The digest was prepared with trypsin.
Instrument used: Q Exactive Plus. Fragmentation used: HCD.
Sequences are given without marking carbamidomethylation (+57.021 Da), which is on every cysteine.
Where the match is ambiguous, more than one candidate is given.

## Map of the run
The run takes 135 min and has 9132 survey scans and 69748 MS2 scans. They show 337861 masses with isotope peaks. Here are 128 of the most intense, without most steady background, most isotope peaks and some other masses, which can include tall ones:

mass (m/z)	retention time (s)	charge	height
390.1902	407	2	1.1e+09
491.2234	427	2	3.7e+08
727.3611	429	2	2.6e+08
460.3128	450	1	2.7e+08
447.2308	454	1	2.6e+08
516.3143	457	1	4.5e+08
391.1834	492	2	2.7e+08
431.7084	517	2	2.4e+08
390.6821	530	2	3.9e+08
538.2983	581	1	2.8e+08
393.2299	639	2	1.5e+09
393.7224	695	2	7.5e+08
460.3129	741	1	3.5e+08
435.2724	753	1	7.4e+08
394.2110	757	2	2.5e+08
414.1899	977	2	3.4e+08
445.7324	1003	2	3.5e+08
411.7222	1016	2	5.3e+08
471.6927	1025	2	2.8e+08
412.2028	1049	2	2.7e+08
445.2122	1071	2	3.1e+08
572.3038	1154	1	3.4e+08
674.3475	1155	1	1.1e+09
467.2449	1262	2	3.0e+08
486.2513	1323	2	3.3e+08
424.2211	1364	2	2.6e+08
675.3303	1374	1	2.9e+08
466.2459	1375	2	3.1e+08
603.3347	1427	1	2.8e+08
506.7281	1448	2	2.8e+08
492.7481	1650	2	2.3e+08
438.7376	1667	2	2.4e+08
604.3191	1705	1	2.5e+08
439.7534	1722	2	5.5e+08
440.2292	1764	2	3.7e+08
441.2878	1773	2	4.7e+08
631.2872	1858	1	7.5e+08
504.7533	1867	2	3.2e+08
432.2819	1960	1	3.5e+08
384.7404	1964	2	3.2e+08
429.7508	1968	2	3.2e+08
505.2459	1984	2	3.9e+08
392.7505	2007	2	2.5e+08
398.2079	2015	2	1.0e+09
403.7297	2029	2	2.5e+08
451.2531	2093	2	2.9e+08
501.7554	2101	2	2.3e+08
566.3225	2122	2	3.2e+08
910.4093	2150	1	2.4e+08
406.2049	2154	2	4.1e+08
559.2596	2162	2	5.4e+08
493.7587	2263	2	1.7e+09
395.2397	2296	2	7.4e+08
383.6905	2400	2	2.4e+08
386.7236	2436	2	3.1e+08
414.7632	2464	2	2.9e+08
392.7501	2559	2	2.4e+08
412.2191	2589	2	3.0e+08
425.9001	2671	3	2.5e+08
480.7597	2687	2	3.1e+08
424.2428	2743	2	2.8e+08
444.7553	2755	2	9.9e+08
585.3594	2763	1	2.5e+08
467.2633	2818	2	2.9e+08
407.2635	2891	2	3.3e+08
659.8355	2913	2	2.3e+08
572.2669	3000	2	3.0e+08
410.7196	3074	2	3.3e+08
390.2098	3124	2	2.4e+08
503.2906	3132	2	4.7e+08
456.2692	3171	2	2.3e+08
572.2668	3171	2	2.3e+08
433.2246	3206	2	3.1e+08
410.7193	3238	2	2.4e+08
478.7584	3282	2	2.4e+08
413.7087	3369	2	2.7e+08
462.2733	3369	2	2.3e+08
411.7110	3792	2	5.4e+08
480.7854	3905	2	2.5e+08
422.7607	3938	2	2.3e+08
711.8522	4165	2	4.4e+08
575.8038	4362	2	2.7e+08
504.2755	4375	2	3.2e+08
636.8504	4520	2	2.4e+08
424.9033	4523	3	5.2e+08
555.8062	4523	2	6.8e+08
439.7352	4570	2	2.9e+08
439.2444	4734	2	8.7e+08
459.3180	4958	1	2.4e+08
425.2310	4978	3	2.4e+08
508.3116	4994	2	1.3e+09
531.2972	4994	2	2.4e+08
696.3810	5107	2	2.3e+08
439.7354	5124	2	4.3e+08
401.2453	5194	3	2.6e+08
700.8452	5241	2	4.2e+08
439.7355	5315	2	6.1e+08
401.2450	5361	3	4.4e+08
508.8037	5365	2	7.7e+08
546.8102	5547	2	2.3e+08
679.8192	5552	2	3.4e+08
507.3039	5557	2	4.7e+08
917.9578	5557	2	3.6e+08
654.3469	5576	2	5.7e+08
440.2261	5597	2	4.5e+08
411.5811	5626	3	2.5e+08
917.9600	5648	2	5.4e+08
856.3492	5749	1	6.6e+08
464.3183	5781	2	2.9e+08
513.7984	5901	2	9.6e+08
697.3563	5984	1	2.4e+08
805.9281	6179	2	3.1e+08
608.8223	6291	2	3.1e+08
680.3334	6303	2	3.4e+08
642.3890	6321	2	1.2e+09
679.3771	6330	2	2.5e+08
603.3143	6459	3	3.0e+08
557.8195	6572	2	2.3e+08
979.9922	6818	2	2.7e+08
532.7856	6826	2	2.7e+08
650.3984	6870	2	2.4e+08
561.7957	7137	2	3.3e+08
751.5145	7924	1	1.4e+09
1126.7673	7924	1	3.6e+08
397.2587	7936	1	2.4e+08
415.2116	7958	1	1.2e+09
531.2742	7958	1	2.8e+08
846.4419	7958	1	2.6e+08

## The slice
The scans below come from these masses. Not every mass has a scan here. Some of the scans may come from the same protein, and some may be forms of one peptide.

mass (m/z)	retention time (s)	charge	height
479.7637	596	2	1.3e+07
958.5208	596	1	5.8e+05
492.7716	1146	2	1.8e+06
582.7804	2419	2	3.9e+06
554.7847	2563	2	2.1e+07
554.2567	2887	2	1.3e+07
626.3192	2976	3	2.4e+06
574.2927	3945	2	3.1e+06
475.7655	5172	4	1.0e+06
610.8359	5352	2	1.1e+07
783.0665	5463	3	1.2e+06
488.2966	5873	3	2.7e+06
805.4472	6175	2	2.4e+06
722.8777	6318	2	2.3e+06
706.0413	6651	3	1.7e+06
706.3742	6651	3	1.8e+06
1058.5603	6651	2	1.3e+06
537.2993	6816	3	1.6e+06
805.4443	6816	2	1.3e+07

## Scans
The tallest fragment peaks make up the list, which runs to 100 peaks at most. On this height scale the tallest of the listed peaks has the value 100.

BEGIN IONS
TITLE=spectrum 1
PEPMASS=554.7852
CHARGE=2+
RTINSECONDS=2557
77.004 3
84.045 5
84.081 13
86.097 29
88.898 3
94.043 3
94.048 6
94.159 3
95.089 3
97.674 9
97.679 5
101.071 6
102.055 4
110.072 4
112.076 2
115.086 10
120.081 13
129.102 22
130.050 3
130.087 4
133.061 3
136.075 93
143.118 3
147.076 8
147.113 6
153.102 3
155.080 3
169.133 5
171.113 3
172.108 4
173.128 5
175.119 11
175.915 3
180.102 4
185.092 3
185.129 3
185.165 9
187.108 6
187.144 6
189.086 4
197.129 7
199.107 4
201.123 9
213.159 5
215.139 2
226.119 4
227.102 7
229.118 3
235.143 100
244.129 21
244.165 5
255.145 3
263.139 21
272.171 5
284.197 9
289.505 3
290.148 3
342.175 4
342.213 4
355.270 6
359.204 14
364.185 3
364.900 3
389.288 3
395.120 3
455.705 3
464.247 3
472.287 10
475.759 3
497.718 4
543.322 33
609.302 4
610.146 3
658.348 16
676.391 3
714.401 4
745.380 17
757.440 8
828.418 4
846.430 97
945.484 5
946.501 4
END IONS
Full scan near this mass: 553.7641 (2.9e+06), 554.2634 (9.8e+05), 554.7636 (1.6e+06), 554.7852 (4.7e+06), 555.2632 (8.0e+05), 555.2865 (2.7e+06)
Assignment: YVTSDALSPR (confidence 0.99)
Fragment ions: 235.143: a(2), 846.430: y(8), 136.075: imm. Y, 543.322: y(5), 86.097: imm. L/I, 263.139: b(2), 745.380: y(7), 658.348: y(6), 359.204: y(3), 175.119: y(1), 472.287: y(4), 201.123: internal VT, 945.484: y(9), 272.171: y(2), 173.128: internal VT-CO, 189.086: internal TS, 828.418: y(8)-H2O, 342.175: y(3)-NH3, 464.247: y(9)-H2O²⁺, 255.145: y(2)-NH3, 185.092: internal SP, 185.129: internal AL, 364.185: b(3)

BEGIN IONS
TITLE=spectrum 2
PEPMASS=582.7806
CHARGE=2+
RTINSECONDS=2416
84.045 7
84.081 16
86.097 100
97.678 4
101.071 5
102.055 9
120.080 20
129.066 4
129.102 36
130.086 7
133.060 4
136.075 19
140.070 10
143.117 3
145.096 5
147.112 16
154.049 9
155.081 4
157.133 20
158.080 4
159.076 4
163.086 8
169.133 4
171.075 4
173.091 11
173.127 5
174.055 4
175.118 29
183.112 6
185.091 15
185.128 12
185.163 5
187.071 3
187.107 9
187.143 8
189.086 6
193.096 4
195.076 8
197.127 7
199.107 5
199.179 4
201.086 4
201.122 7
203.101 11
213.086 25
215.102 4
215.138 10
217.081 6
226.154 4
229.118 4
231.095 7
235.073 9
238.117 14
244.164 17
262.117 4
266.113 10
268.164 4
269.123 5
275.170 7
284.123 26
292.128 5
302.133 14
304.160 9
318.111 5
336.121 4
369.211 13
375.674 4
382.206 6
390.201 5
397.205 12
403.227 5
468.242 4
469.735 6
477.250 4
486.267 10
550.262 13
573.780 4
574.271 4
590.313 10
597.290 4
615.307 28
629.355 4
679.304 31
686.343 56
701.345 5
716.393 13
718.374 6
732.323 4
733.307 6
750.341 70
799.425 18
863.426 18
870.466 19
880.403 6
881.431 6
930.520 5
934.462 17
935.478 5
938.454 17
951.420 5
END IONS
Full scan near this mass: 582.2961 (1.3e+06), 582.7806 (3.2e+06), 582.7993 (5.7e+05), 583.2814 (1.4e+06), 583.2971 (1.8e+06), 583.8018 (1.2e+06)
Assignment: ETALAEM[Oxidation]VQ[Deamidated]R (confidence 0.99)
Fragment ions: 86.097: imm. L/I, 750.341: y(6), 686.343: y(6)-CH4SO, 679.304: y(5), 175.118: y(1), 615.307: y(5)-CH4SO, 284.123: b(3)-H2O, 213.086: b(2)-H2O, 157.133: internal AL-CO, 870.466: y(8)-CH4SO, 799.425: y(7)-CH4SO, 863.426: y(7), 934.462: y(8), 302.133: b(3), 550.262: y(4), 185.128: internal AL, 397.205: b(4)-H2O, 203.101: a(2), 173.091: internal TA, 486.267: y(4)-CH4SO, 304.160: y(2), 102.055: a(1), 231.095: b(2), 84.045: imm. E-H2O, 201.122: internal VQ[Deamidated]-CO, 733.307: y(6)-NH3, 403.227: y(3), 145.096: internal TA-CO, 201.086: internal AE, 597.290: b(6)-H2O, 468.242: b(5)-H2O, 229.118: internal VQ[Deamidated], 155.081: internal TA-H2O, 375.674: y(6)²⁺, 574.271: parent-NH3²⁺

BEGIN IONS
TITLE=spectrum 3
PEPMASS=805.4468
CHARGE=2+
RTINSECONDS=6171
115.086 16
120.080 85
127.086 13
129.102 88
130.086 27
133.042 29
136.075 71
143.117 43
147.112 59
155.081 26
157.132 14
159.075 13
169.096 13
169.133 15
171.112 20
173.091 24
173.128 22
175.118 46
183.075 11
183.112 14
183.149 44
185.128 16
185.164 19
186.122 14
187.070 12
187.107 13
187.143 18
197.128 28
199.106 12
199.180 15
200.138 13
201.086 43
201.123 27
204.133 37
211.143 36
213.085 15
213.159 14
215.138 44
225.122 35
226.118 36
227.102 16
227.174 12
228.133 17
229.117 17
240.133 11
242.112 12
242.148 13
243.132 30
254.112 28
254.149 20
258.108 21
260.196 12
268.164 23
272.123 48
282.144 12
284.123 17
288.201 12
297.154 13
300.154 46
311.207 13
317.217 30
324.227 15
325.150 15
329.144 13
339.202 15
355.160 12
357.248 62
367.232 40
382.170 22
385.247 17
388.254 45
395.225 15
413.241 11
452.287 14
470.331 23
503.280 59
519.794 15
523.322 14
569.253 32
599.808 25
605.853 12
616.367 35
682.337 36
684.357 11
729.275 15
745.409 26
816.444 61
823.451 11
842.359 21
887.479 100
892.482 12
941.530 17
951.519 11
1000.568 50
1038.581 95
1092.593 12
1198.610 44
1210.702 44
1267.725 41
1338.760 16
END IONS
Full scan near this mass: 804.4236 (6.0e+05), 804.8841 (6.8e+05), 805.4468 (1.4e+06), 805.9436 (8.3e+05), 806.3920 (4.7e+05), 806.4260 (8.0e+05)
Assignment: EAAAGPLLAAELDALGK (confidence 0.99)
Fragment ions: 887.479: y(9), 129.102: y(1)-H2O, 816.444: y(8), 147.112: y(1), 503.280: y(5), 1000.568: y(10), 272.123: b(3), 388.254: y(4), 1210.702: y(12), 201.086: b(2), 1267.725: y(13), 204.133: y(2), 226.118: internal AGP, 616.367: y(6), 317.217: y(3), 254.112: b(3)-H2O, 130.086: y(1)-NH3, 745.409: y(7), 173.091: a(2), 268.164: internal GPL, 382.170: b(5)-H2O, 1338.760: y(14), 339.202: internal AGPL, 324.227: internal PLL, 325.150: b(4)-H2O, 186.122: y(2)-H2O, 297.154: internal AAGP, 187.107: y(2)-NH3, 242.148: internal ALG, 605.853: y(12)²⁺, 183.075: b(2)-H2O
Likely interfering peptide: ELGICPDDAAVIPIK [z=2] - 243.132: b(2), 260.196: y(2), 300.154: b(3), 357.248: y(3), 413.241: b(4), 470.331: y(4), 941.530: y(9), 1038.581: y(10), 1198.610: y(11)

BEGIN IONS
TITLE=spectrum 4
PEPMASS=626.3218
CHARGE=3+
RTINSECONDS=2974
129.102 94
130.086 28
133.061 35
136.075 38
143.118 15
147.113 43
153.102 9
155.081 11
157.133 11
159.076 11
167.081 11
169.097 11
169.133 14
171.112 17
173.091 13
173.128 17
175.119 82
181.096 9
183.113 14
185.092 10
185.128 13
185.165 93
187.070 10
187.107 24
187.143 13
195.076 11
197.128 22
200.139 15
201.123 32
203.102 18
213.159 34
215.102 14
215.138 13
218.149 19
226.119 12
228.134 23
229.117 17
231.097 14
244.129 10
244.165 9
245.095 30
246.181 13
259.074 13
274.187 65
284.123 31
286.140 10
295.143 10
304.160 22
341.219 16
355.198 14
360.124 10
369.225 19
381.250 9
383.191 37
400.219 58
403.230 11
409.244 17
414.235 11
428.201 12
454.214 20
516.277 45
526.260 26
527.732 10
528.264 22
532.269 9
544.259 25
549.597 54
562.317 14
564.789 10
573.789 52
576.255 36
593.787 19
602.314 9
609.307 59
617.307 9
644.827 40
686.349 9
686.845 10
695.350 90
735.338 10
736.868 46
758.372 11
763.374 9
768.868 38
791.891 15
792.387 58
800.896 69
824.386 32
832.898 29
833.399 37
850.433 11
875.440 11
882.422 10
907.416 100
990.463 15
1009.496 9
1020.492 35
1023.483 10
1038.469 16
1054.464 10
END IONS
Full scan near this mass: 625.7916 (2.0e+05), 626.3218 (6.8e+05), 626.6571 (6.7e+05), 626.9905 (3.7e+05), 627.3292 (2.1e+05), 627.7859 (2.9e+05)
Assignment: LVQM[Oxidation]TAADRTEIEEVR (confidence 0.99)
Fragment ions: 185.165: a(2), 695.350: y(12)²⁺, 175.119: y(1), 800.896: y(14)-CH4SO²⁺, 274.187: y(2), 609.307: y(10)²⁺, 573.789: y(9)²⁺, 736.868: y(13)-CH4SO²⁺, 516.277: y(8)²⁺, 644.827: y(11)²⁺, 768.868: y(13)²⁺, 833.399: y(14)²⁺ 13C, 213.159: b(2), 824.386: y(14)-NH3²⁺, 832.898: y(14)²⁺, 341.219: b(3), 226.119: internal TAA-H2O, 875.440: y(7), 850.433: y(15)-CH4SO²⁺, 403.230: y(3), 244.129: internal TAA, 564.789: y(9)-H2O²⁺, 686.845: y(12)-NH3²⁺, 882.422: y(15)²⁺, 686.349: y(12)-H2O²⁺, 532.269: y(4)

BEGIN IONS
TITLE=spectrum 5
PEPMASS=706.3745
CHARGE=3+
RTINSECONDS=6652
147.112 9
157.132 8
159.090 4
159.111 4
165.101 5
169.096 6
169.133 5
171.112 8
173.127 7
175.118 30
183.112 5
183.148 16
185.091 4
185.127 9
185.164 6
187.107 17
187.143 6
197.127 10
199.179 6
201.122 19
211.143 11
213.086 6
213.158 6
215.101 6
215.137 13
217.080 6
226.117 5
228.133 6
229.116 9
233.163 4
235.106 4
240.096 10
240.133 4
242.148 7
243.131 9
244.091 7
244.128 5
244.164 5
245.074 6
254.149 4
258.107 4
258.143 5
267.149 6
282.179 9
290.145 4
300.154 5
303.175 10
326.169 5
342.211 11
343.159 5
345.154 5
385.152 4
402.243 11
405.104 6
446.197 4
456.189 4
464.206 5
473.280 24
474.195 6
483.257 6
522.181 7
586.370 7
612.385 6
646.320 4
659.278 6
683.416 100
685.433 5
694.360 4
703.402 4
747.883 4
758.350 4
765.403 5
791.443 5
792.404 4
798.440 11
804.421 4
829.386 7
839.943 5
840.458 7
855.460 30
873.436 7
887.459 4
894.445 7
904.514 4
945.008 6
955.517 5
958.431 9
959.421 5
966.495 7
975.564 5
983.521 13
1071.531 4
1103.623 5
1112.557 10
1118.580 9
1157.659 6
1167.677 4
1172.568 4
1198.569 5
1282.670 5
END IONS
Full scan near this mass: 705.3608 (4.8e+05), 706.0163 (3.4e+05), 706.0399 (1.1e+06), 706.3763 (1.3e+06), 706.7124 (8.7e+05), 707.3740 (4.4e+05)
Assignment: VSGTFASLAGLEQGDPLAVQR at M+1 (confidence 0.99)
Fragment ions: 683.416: y(6), 855.460: y(8), 175.118: y(1), 473.280: y(4), 187.107: b(2), 983.521: y(9), 402.243: y(3), 798.440: y(7), 342.211: y(6)²⁺, 303.175: y(2), 1112.557: y(10), 282.179: internal PLA, 966.495: y(9)-NH3, 242.148: internal LAG, 873.436: b(10)-H2O, 169.096: b(2)-H2O, 483.257: y(9)-H2O²⁺, 244.128: b(3), 226.117: b(3)-H2O, 1282.670: y(12), 326.169: internal DPL, 300.154: internal GLE, 804.421: y(16)-NH3²⁺, 159.111: a(2)

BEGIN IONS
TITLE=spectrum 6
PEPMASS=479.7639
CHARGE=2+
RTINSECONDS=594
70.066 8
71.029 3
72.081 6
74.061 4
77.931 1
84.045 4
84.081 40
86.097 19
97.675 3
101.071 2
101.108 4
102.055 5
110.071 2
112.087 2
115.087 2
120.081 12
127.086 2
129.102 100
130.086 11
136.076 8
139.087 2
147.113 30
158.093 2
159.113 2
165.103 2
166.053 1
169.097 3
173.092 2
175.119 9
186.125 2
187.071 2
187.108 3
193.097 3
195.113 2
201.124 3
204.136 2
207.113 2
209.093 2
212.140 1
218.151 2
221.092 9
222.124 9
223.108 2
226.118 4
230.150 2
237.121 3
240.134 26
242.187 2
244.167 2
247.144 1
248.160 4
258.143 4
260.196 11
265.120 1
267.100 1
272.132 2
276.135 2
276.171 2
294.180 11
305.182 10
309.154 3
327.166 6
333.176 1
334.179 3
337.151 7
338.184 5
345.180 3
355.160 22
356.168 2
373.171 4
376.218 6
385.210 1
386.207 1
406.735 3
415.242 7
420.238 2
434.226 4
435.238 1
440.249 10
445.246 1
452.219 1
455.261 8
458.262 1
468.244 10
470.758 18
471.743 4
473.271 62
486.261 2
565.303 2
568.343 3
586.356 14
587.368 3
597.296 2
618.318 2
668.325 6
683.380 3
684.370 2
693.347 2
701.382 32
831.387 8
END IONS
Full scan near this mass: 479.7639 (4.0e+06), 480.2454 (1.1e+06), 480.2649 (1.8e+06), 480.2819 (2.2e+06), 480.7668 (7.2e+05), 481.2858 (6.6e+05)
Assignment: EKDLPAGTK (confidence 0.99)
Fragment ions: 129.102: y(1)-H2O, 473.271: y(5), 84.081: imm. K-NH3, 701.382: y(7), 147.113: y(1), 240.134: b(2)-H2O, 355.160: b(3)-H2O, 86.097: imm. L/I, 470.758: parent-H2O²⁺, 586.356: y(6), 130.086: y(1)-NH3, 468.244: b(4)-H2O, 305.182: y(3), 455.261: y(5)-H2O, 70.066: imm. P, 415.242: y(8)²⁺, 327.166: internal PAGT, 376.218: y(4), 102.055: a(1), 226.118: internal PAG, 248.160: y(2), 74.061: imm. T, 258.143: b(2), 101.108: imm. K, 373.171: b(3), 84.045: imm. E-H2O, 568.343: y(6)-H2O, 345.180: a(3), 169.097: internal PA, 565.303: b(5)-H2O, 230.150: a(2)

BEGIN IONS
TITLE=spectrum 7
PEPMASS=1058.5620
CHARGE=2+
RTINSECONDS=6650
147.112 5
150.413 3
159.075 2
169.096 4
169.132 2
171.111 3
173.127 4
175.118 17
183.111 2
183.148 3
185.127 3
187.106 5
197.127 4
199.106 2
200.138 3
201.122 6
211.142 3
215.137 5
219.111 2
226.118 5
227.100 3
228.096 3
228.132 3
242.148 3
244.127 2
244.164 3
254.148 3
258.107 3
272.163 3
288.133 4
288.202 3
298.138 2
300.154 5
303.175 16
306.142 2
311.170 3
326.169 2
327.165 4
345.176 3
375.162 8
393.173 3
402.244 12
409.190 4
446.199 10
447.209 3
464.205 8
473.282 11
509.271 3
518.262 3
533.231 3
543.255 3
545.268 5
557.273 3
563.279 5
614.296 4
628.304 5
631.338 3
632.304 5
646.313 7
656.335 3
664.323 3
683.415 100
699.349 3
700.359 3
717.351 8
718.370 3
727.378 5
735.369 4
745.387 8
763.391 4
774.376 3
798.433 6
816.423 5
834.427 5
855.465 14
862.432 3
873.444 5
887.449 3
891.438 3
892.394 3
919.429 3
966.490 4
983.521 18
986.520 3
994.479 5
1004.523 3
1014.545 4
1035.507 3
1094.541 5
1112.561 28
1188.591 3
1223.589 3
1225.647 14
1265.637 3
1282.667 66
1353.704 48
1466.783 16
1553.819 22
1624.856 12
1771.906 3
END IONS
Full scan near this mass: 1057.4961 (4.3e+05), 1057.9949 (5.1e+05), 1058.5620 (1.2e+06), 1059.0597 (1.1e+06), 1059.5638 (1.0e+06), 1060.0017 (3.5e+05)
Assignment: VSGTFASLAGLEQGDPLAVQR (confidence 0.90)
Fragment ions: 683.415: y(6), 1282.667: y(12), 1353.704: y(13), 1112.561: y(10), 1553.819: y(15), 983.521: y(9), 175.118: y(1), 1466.783: y(14), 303.175: y(2), 1225.647: y(11), 855.465: y(8), 1624.856: y(16), 402.244: y(3), 473.282: y(4), 745.387: b(8)-H2O, 201.122: internal SL, 545.268: b(6)-H2O, 226.118: b(3)-H2O, 816.423: b(9)-H2O, 632.304: b(7)-H2O, 187.106: b(2), 873.444: b(10)-H2O, 300.154: internal GLE, 563.279: b(6), 834.427: b(9), 763.391: b(8), 169.096: b(2)-H2O, 288.133: internal GTF-H2O, 966.490: y(9)-NH3, 327.165: b(4)-H2O, 173.127: internal SL-CO, 185.127: internal LA, 200.138: internal VQ-CO, 345.176: b(4), 171.111: internal GL, 228.132: internal VQ, 183.148: internal PL-CO, 1265.637: y(12)-NH3, 211.142: internal PL, 393.173: internal SGTF, 986.520: b(11)-H2O, 242.148: internal LAG, 258.107: internal EQ, 244.127: b(3), 159.075: internal GT, 183.111: internal SL-H2O, 306.142: internal GTF, 326.169: internal DPL, 219.111: internal FA

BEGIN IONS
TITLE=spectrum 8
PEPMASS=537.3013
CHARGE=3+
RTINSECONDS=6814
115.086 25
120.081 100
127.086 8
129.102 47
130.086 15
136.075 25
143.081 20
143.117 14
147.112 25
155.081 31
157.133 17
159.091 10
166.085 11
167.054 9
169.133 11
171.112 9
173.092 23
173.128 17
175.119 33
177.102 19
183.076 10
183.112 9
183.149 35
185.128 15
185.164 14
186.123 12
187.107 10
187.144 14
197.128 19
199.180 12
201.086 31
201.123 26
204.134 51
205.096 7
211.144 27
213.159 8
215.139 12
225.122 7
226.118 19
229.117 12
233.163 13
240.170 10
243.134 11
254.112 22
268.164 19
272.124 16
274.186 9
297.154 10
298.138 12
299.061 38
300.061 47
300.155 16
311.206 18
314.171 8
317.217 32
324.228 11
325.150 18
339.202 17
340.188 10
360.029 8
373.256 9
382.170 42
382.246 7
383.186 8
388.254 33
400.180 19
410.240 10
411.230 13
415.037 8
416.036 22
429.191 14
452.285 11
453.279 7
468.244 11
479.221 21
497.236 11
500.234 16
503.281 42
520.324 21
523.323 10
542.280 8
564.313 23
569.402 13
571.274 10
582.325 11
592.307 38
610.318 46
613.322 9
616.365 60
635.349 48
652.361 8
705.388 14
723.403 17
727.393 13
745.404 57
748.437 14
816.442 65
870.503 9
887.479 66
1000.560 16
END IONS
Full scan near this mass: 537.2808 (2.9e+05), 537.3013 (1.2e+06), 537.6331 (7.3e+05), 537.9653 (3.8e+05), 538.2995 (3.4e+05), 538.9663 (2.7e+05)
The same neutral mass as scan 3, at another charge, but 11 min later. The peaks in common include scan 3's y(3), y(4), y(5), y(6), y(7), y(8), y(9) and y(10).
Assignment: EAAAGPLLAAELDALGK (confidence 0.90)
Fragment ions: 887.479: y(9), 816.442: y(8), 616.365: y(6), 745.404: y(7), 204.134: y(2), 129.102: y(1)-H2O, 610.318: b(7), 382.170: b(5)-H2O, 503.281: y(5), 592.307: b(7)-H2O, 388.254: y(4), 317.217: y(3), 201.086: b(2), 147.112: y(1), 173.092: a(2), 254.112: b(3)-H2O, 479.221: b(6)-H2O, 400.180: b(5), 268.164: internal GPL, 226.118: internal AGP, 325.150: b(4)-H2O, 723.403: b(8), 339.202: internal AGPL, 300.155: internal LDA, 272.124: b(3), 1000.560: y(10), 130.086: y(1)-NH3, 705.388: b(8)-H2O, 727.393: y(7)-H2O, 186.123: y(2)-H2O, 582.325: a(7), 324.228: internal PLL, 497.236: b(6), 187.107: y(2)-NH3, 183.076: b(2)-H2O, 297.154: internal AAGP, 314.171: internal AEL

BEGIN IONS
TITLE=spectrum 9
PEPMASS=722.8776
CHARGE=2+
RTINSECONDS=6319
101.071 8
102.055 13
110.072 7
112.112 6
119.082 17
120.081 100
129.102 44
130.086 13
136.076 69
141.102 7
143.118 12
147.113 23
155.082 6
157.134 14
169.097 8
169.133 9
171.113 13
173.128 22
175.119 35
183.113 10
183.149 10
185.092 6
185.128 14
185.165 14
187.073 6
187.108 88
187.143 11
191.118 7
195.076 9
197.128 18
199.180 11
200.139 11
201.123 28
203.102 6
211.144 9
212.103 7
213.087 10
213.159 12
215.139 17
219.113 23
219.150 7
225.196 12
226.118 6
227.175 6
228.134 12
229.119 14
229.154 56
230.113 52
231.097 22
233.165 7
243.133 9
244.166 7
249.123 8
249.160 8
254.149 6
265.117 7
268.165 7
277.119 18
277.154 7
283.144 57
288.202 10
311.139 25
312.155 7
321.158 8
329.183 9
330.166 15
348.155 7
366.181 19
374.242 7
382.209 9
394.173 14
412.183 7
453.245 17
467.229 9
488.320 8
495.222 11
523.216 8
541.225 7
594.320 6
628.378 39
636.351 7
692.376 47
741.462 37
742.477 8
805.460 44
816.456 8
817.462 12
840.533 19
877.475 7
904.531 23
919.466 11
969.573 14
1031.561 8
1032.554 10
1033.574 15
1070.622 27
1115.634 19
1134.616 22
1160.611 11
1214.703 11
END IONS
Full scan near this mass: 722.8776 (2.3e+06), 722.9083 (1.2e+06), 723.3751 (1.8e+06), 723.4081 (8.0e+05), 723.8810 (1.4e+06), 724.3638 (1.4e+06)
Assignment: FYTEVLGM[Oxidation]SLLR (confidence 0.99)
Fragment ions: 120.081: imm. F, 136.076: imm. Y, 283.144: a(2), 692.376: y(6), 805.460: y(7), 628.378: y(6)-CH4SO, 741.462: y(7)-CH4SO, 175.119: y(1), 1070.622: y(10)-CH4SO, 311.139: b(2), 904.531: y(8), 1134.616: y(10), 840.533: y(8)-CH4SO, 1033.574: y(9), 330.166: internal TEV, 969.573: y(9)-CH4SO, 394.173: b(3)-H2O, 102.055: imm. E, 288.202: y(2), 523.216: b(4)-H2O, 488.320: y(4), 312.155: internal TEV-H2O, 412.183: b(3), 541.225: b(4)

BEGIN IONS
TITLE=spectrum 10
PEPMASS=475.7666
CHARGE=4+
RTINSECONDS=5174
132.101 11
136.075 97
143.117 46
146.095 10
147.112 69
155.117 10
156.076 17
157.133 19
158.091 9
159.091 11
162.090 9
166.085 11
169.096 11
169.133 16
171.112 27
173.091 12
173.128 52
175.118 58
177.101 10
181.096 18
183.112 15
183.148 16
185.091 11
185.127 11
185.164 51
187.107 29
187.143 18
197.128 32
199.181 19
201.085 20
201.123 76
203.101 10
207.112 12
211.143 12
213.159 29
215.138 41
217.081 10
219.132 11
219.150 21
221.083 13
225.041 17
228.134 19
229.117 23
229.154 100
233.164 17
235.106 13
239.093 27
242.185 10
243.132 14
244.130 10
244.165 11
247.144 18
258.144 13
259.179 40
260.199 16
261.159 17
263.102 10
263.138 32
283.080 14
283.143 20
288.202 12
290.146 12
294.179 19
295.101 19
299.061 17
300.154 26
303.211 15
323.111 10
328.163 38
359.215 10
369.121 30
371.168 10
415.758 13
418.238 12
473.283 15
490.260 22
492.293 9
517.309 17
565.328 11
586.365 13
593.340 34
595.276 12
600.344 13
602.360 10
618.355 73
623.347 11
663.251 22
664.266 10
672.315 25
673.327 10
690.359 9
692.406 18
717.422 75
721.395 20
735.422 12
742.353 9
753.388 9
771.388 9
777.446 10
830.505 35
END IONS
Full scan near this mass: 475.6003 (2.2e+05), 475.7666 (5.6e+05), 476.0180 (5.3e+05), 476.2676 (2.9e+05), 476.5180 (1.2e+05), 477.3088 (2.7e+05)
Assignment: LKEGDEVEAVIVTVDRK (confidence 0.99)
Fragment ions: 717.422: y(6), 618.355: y(5), 147.112: y(1), 830.505: y(7), 263.138: b(5)-H2O²⁺, 300.154: internal VEA, 672.315: b(6), 517.309: y(4), 303.211: y(2), 415.758: y(7)²⁺, 600.344: y(5)-H2O, 418.238: y(3), 565.328: y(10)²⁺, 242.185: b(2), 359.215: y(6)²⁺, 771.388: b(7), 492.293: y(9)-NH3²⁺

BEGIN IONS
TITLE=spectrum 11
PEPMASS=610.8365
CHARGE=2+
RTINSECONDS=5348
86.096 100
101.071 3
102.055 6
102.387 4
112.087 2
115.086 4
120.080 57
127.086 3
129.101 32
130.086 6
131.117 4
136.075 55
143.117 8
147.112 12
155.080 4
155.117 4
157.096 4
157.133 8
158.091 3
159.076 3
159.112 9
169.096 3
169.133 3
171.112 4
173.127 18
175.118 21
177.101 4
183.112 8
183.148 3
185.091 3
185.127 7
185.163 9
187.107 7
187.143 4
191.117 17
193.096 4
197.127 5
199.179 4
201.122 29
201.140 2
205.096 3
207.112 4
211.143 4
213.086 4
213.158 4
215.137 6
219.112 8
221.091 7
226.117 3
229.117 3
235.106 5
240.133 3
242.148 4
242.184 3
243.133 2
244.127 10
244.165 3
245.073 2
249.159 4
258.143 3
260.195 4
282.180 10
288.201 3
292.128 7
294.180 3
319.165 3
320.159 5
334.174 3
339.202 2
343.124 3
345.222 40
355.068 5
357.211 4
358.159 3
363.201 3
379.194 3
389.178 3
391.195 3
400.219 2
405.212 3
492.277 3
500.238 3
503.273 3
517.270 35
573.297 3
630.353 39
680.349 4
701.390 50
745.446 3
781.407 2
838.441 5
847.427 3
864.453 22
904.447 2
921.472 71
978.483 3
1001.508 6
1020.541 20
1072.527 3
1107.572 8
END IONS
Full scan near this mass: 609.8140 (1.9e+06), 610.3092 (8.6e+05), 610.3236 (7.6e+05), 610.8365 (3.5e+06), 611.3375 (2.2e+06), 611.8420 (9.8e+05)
Assignment: LSVGYALGN[Deamidated]GLR (confidence 0.99)
Fragment ions: 86.096: imm. L/I, 921.472: y(9), 136.075: imm. Y, 701.390: y(7), 345.222: y(3), 630.353: y(6), 517.270: y(5), 129.101: internal VG-CO, 201.122: b(2), 864.453: y(8), 175.118: y(1), 1020.541: y(10), 173.127: a(2), 282.180: b(3)-H2O, 244.127: internal SVG, 159.112: internal SV-CO, 183.112: b(2)-H2O, 1107.572: y(11), 143.117: internal LG-CO, 157.133: internal AL-CO, 292.128: internal GYA, 185.127: internal AL, 221.091: internal GY, 187.107: internal SV, 320.159: internal VGY, 235.106: internal YA, 193.096: internal GY-CO, 207.112: internal YA-CO, 157.096: internal VG, 242.148: internal ALG, 357.211: b(4), 171.112: internal LG, 573.297: b(6)-H2O, 158.091: y(1)-NH3, 391.195: internal VGYA, 226.117: internal SVG-H2O, 288.201: y(2), 847.427: y(8)-NH3, 405.212: internal GYAL, 169.096: internal SV-H2O, 500.238: y(5)-NH3, 904.447: y(9)-NH3, 112.087: imm. R-NH3, 339.202: b(4)-H2O

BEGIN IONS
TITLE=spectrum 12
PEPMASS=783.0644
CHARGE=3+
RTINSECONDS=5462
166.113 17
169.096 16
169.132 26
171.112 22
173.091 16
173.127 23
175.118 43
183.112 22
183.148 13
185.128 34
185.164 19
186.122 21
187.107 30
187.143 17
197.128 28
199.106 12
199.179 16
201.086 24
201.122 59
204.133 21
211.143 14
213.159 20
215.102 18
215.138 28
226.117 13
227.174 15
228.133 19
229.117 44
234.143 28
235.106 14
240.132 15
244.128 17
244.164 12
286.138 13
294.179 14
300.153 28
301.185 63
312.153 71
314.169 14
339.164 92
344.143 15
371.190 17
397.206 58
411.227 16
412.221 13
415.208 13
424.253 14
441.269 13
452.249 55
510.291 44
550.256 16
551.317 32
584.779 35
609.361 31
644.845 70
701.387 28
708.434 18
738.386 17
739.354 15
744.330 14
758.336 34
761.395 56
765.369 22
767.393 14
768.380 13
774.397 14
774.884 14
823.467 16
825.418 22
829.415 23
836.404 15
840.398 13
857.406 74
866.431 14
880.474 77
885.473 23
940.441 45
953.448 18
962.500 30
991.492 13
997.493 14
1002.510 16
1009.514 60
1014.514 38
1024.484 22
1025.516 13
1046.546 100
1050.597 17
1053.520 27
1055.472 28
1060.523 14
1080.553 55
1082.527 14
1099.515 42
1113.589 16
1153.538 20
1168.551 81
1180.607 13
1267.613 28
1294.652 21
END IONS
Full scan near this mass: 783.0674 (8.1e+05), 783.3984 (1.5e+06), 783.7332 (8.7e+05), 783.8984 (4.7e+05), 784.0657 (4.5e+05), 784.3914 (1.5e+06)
Assignment: not identified

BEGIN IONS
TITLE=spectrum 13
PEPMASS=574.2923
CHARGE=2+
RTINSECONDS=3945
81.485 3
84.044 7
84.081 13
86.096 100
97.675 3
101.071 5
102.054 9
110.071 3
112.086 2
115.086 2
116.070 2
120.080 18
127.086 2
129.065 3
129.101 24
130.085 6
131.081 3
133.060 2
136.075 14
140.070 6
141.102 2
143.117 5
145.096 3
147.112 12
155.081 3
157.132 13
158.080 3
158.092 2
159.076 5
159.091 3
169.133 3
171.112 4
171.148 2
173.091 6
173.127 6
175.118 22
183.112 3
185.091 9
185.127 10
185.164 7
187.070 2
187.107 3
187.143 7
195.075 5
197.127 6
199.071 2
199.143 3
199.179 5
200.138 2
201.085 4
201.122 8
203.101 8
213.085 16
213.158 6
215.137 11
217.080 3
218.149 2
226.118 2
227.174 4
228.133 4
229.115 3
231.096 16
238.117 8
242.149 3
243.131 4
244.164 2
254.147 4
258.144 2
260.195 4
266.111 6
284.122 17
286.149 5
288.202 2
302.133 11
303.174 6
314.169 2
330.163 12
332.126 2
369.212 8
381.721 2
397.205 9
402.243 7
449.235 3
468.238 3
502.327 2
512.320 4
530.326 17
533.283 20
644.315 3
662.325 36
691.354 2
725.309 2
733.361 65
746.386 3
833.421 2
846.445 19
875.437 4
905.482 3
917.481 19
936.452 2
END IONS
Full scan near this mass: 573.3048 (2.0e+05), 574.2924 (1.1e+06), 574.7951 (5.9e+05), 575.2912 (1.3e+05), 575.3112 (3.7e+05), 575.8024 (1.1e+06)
Relative to scan 2, the neutral mass is about 16.98 Da lighter. Recurring here: scan 2's b(2), b(3) and y(1). Shifted by that mass: that scan's y(4) to 533.283, y(5) to 662.325, y(6) to 733.361, y(7) to 846.445, y(8) to 917.481.
Assignment: ETALAEMVQR (confidence 0.99)
Fragment ions: 86.096: imm. L/I, 733.361: y(6), 662.325: y(5), 175.118: y(1), 533.283: y(4), 846.445: y(7), 917.481: y(8), 284.122: b(3)-H2O, 231.096: b(2), 213.085: b(2)-H2O, 157.132: internal AL-CO, 302.133: b(3), 185.127: internal AL, 397.205: b(4)-H2O, 102.054: a(1), 203.101: a(2), 402.243: y(3), 84.044: imm. E-H2O, 303.174: y(2), 173.091: internal TA, 101.071: imm. Q, 286.149: y(2)-NH3, 201.085: internal AE, 228.133: internal VQ, 644.315: y(5)-H2O, 468.238: b(5)-H2O, 145.096: internal TA-CO, 155.081: internal TA-H2O, 158.092: y(1)-NH3, 332.126: internal AEM, 200.138: internal VQ-CO, 314.169: internal LAE, 112.086: imm. R-NH3

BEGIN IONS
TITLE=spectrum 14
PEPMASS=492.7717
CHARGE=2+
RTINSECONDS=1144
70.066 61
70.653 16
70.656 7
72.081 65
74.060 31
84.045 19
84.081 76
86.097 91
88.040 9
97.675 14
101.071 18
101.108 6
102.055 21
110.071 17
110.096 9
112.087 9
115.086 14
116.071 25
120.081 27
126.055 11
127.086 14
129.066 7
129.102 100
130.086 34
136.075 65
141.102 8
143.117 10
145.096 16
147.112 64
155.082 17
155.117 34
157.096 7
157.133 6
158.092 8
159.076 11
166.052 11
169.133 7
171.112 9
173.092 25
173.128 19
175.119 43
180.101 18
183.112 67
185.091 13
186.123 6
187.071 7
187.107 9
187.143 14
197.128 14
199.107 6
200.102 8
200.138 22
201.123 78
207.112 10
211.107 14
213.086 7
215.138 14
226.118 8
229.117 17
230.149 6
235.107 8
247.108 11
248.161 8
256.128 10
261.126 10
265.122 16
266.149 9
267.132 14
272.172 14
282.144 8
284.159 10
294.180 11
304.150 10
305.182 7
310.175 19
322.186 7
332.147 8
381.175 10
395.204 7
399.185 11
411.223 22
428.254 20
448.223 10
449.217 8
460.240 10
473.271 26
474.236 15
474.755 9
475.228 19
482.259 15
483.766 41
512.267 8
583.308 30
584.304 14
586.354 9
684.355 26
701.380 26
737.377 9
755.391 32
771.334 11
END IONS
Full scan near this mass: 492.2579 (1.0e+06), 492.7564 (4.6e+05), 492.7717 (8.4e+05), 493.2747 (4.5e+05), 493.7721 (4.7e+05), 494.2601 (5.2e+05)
Relative to scan 6, the neutral mass is about 26.02 Da heavier. Recurring here: scan 6's y(1), y(2), y(3), y(5), y(6) and y(7). Shifted by that mass: that scan's b(2) to 284.159, b(3) to 399.185.
Assignment: [Delta:H(2)C(2)]-EKDLPAGTK (confidence 0.80)
Fragment ions: 129.102: y(1)-H2O, 86.097: imm. L/I, 84.081: imm. K-NH3, 147.112: y(1), 70.066: imm. P, 483.766: parent-H2O²⁺, 130.086: y(1)-NH3, 74.060: imm. T, 473.271: y(5), 701.380: y(7), 684.355: y(7)-NH3, 102.055: imm. E, 84.045: imm. E-H2O, 180.101: y(4)-NH3²⁺, 267.132: b(2)-NH3, 399.185: b(3), 284.159: b(2), 381.175: b(3)-H2O, 737.377: b(7), 88.040: imm. D, 266.149: b(2)-H2O, 586.354: y(6), 226.118: internal PAG, 512.267: b(4), 248.161: y(2), 305.182: y(3), 101.108: imm. K, 230.149: y(2)-H2O

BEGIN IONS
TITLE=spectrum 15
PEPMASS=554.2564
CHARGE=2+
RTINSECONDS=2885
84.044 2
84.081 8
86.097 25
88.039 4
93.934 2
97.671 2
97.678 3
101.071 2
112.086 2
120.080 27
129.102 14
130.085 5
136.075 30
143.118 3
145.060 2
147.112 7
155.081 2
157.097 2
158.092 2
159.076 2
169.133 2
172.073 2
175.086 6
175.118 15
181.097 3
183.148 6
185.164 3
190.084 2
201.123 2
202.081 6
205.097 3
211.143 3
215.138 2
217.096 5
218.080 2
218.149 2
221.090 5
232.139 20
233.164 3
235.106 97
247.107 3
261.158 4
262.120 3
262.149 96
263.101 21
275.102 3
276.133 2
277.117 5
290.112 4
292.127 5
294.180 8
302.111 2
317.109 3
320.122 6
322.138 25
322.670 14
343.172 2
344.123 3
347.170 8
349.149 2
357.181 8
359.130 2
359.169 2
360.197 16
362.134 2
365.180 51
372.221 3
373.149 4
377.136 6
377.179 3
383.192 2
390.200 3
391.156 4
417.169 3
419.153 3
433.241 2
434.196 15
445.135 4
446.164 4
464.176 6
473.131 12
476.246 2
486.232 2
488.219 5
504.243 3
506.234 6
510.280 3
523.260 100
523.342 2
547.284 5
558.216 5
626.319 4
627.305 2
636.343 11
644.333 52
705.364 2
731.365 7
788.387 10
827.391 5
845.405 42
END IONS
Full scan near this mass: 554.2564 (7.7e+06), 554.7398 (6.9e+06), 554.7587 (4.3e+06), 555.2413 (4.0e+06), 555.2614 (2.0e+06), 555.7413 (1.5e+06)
Assignment: DFGGSPIGN[Deamidated]SR (confidence 0.99)
Fragment ions: 235.106: a(2), 262.149: y(2), 644.333: y(6), 845.405: y(9), 120.080: imm. F, 86.097: imm. L/I, 263.101: b(2), 175.118: y(1), 434.196: y(4), 322.670: y(6)²⁺, 788.387: y(8), 357.181: y(7)-H2O²⁺, 731.365: y(7), 202.081: internal GGS, 320.122: b(3), 183.148: internal PI-CO, 464.176: b(5), 547.284: y(5), 292.127: a(3), 827.391: y(9)-H2O, 626.319: y(6)-H2O, 446.164: b(5)-H2O, 88.039: a(1), 377.179: y(3), 417.169: y(4)-NH3, 211.143: internal PI, 205.097: internal FG, 302.111: b(3)-H2O, 383.192: internal PIGN[Deamidated], 349.149: internal FGGS, 359.169: y(3)-H2O, 145.060: internal GS, 359.130: b(4)-H2O, 158.092: y(1)-NH3, 627.305: y(6)-NH3, 112.086: imm. R-NH3

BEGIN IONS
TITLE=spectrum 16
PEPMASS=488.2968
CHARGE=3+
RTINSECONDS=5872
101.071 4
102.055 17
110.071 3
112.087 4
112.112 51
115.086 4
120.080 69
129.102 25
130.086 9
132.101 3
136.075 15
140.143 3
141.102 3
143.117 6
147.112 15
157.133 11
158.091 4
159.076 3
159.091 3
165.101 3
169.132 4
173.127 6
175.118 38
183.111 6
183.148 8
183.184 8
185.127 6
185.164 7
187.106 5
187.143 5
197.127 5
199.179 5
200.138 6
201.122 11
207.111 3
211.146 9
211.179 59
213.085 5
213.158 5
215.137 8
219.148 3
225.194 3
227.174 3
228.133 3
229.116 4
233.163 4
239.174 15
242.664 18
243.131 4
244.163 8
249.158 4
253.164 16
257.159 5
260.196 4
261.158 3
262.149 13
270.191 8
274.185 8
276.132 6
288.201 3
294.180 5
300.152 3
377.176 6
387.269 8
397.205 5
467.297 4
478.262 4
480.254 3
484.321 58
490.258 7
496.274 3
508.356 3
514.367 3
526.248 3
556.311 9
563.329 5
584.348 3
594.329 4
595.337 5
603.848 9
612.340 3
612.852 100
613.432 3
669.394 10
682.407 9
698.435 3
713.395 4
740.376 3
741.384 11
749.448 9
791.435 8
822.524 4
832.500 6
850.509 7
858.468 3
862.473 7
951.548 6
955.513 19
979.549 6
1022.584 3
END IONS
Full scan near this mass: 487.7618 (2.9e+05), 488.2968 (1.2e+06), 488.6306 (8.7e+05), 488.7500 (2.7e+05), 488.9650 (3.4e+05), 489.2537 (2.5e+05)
Assignment: [Delta:H(2)C(2)]-VLLRPSGTEPLVR (confidence 0.80)
Fragment ions: 612.852: y(11)²⁺, 211.179: a(2), 484.321: y(4), 175.118: y(1), 955.513: y(9), 242.664: y(4)²⁺, 102.055: imm. E, 239.174: b(2), 669.394: y(12)²⁺, 556.311: y(10)²⁺, 603.848: y(11)-H2O²⁺, 387.269: y(3), 274.185: y(2), 270.191: internal LR, 185.164: internal LV-CO, 850.509: b(8), 979.549: b(9), 832.500: b(8)-H2O, 199.179: internal LL-CO, 213.158: internal LV, 257.159: y(2)-NH3, 158.091: y(1)-NH3, 478.262: y(9)²⁺, 467.297: y(4)-NH3, 112.087: imm. R-NH3, 858.468: y(8), 159.076: internal GT, 508.356: b(4), 227.174: internal LL

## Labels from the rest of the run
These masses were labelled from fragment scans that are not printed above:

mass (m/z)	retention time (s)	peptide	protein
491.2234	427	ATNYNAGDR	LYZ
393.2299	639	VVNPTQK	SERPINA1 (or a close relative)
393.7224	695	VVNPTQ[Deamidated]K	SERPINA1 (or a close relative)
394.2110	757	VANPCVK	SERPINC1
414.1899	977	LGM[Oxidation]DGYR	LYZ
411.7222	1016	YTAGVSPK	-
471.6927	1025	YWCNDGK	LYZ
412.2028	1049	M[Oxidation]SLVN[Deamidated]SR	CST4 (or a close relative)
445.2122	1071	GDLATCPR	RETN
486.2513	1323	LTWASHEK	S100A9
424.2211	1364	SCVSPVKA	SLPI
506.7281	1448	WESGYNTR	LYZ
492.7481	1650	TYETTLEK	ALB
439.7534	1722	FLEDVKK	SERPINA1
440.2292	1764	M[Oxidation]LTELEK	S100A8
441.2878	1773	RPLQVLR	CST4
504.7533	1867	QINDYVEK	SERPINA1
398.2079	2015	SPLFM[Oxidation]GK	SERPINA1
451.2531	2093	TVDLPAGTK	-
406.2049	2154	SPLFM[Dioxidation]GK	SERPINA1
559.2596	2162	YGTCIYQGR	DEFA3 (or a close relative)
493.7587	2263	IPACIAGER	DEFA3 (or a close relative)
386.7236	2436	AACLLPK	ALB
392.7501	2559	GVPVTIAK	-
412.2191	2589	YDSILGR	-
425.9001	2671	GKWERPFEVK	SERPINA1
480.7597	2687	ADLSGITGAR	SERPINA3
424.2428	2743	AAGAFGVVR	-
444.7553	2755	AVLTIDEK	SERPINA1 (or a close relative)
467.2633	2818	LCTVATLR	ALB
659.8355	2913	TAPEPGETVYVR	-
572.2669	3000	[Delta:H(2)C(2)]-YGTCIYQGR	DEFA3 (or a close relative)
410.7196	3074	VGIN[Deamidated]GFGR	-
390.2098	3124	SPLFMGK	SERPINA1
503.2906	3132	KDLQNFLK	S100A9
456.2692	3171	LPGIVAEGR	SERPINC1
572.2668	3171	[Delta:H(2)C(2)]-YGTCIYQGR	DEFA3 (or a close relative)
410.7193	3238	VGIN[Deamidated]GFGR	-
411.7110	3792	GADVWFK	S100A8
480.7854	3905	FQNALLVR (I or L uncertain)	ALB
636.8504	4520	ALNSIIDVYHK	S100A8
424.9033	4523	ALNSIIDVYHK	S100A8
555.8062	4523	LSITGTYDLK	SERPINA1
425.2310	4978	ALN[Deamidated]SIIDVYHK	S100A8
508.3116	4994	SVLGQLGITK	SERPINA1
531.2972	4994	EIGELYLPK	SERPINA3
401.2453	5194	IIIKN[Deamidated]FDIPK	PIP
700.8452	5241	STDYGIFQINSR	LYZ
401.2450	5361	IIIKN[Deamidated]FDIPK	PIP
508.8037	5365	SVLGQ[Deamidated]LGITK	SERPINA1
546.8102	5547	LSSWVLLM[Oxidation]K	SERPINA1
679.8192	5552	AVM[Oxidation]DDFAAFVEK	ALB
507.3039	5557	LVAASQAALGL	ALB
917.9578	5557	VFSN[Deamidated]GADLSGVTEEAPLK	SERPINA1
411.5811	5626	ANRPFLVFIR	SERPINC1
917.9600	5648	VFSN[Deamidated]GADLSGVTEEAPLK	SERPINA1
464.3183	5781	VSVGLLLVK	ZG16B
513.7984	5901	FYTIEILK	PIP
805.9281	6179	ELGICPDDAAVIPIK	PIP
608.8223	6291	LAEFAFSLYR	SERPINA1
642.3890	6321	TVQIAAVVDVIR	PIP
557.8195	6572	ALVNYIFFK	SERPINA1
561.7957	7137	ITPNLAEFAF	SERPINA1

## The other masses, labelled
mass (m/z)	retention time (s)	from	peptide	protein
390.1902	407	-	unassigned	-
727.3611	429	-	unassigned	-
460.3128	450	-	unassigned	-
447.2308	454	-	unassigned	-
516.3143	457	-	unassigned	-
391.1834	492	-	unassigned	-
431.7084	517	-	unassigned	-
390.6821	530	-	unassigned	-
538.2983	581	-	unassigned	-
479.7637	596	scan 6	EKDLPAGTK	-
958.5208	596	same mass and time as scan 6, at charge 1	EKDLPAGTK	-
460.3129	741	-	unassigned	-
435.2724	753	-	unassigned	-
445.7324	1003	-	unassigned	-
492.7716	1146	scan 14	[Delta:H(2)C(2)]-EKDLPAGTK (uncertain)	-
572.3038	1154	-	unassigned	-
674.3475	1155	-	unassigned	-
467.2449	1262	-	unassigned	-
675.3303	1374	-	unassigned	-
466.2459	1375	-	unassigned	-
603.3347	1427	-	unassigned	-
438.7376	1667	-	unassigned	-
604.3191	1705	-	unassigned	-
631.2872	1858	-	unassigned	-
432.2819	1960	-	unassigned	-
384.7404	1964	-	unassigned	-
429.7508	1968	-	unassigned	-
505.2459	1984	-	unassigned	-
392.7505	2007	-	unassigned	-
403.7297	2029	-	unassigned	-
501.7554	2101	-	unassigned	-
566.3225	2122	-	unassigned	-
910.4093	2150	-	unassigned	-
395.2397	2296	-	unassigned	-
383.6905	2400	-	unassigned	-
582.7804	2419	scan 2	ETALAEM[Oxidation]VQ[Deamidated]R	-
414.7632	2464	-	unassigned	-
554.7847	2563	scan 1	YVTSDALSPR	-
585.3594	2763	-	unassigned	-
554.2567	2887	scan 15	DFGGSPIGN[Deamidated]SR	-
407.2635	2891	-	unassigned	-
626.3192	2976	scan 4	LVQM[Oxidation]TAADRTEIEEVR	-
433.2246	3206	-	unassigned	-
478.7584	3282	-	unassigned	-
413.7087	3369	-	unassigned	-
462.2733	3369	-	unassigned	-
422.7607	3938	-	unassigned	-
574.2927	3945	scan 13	ETALAEMVQR	-
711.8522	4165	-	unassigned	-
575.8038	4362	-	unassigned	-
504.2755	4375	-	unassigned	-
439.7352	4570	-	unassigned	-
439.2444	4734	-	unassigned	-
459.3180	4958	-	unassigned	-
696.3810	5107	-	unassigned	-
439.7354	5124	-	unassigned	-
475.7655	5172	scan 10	LKEGDEVEAVIVTVDRK	-
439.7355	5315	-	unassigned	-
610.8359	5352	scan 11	LSVGYALGN[Deamidated]GLR	-
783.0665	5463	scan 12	unassigned	-
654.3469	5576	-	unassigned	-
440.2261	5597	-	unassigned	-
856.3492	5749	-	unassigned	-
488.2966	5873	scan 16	[Delta:H(2)C(2)]-VLLRPSGTEPLVR (uncertain)	-
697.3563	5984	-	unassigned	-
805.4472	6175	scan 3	EAAAGPLLAAELDALGK	-
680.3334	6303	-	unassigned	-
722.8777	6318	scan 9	FYTEVLGM[Oxidation]SLLR	-
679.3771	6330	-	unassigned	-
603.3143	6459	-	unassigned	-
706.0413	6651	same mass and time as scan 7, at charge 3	VSGTFASLAGLEQGDPLAVQR	-
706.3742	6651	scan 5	VSGTFASLAGLEQGDPLAVQR at M+1	-
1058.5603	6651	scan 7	VSGTFASLAGLEQGDPLAVQR	-
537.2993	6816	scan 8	EAAAGPLLAAELDALGK	-
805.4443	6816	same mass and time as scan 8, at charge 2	EAAAGPLLAAELDALGK	-
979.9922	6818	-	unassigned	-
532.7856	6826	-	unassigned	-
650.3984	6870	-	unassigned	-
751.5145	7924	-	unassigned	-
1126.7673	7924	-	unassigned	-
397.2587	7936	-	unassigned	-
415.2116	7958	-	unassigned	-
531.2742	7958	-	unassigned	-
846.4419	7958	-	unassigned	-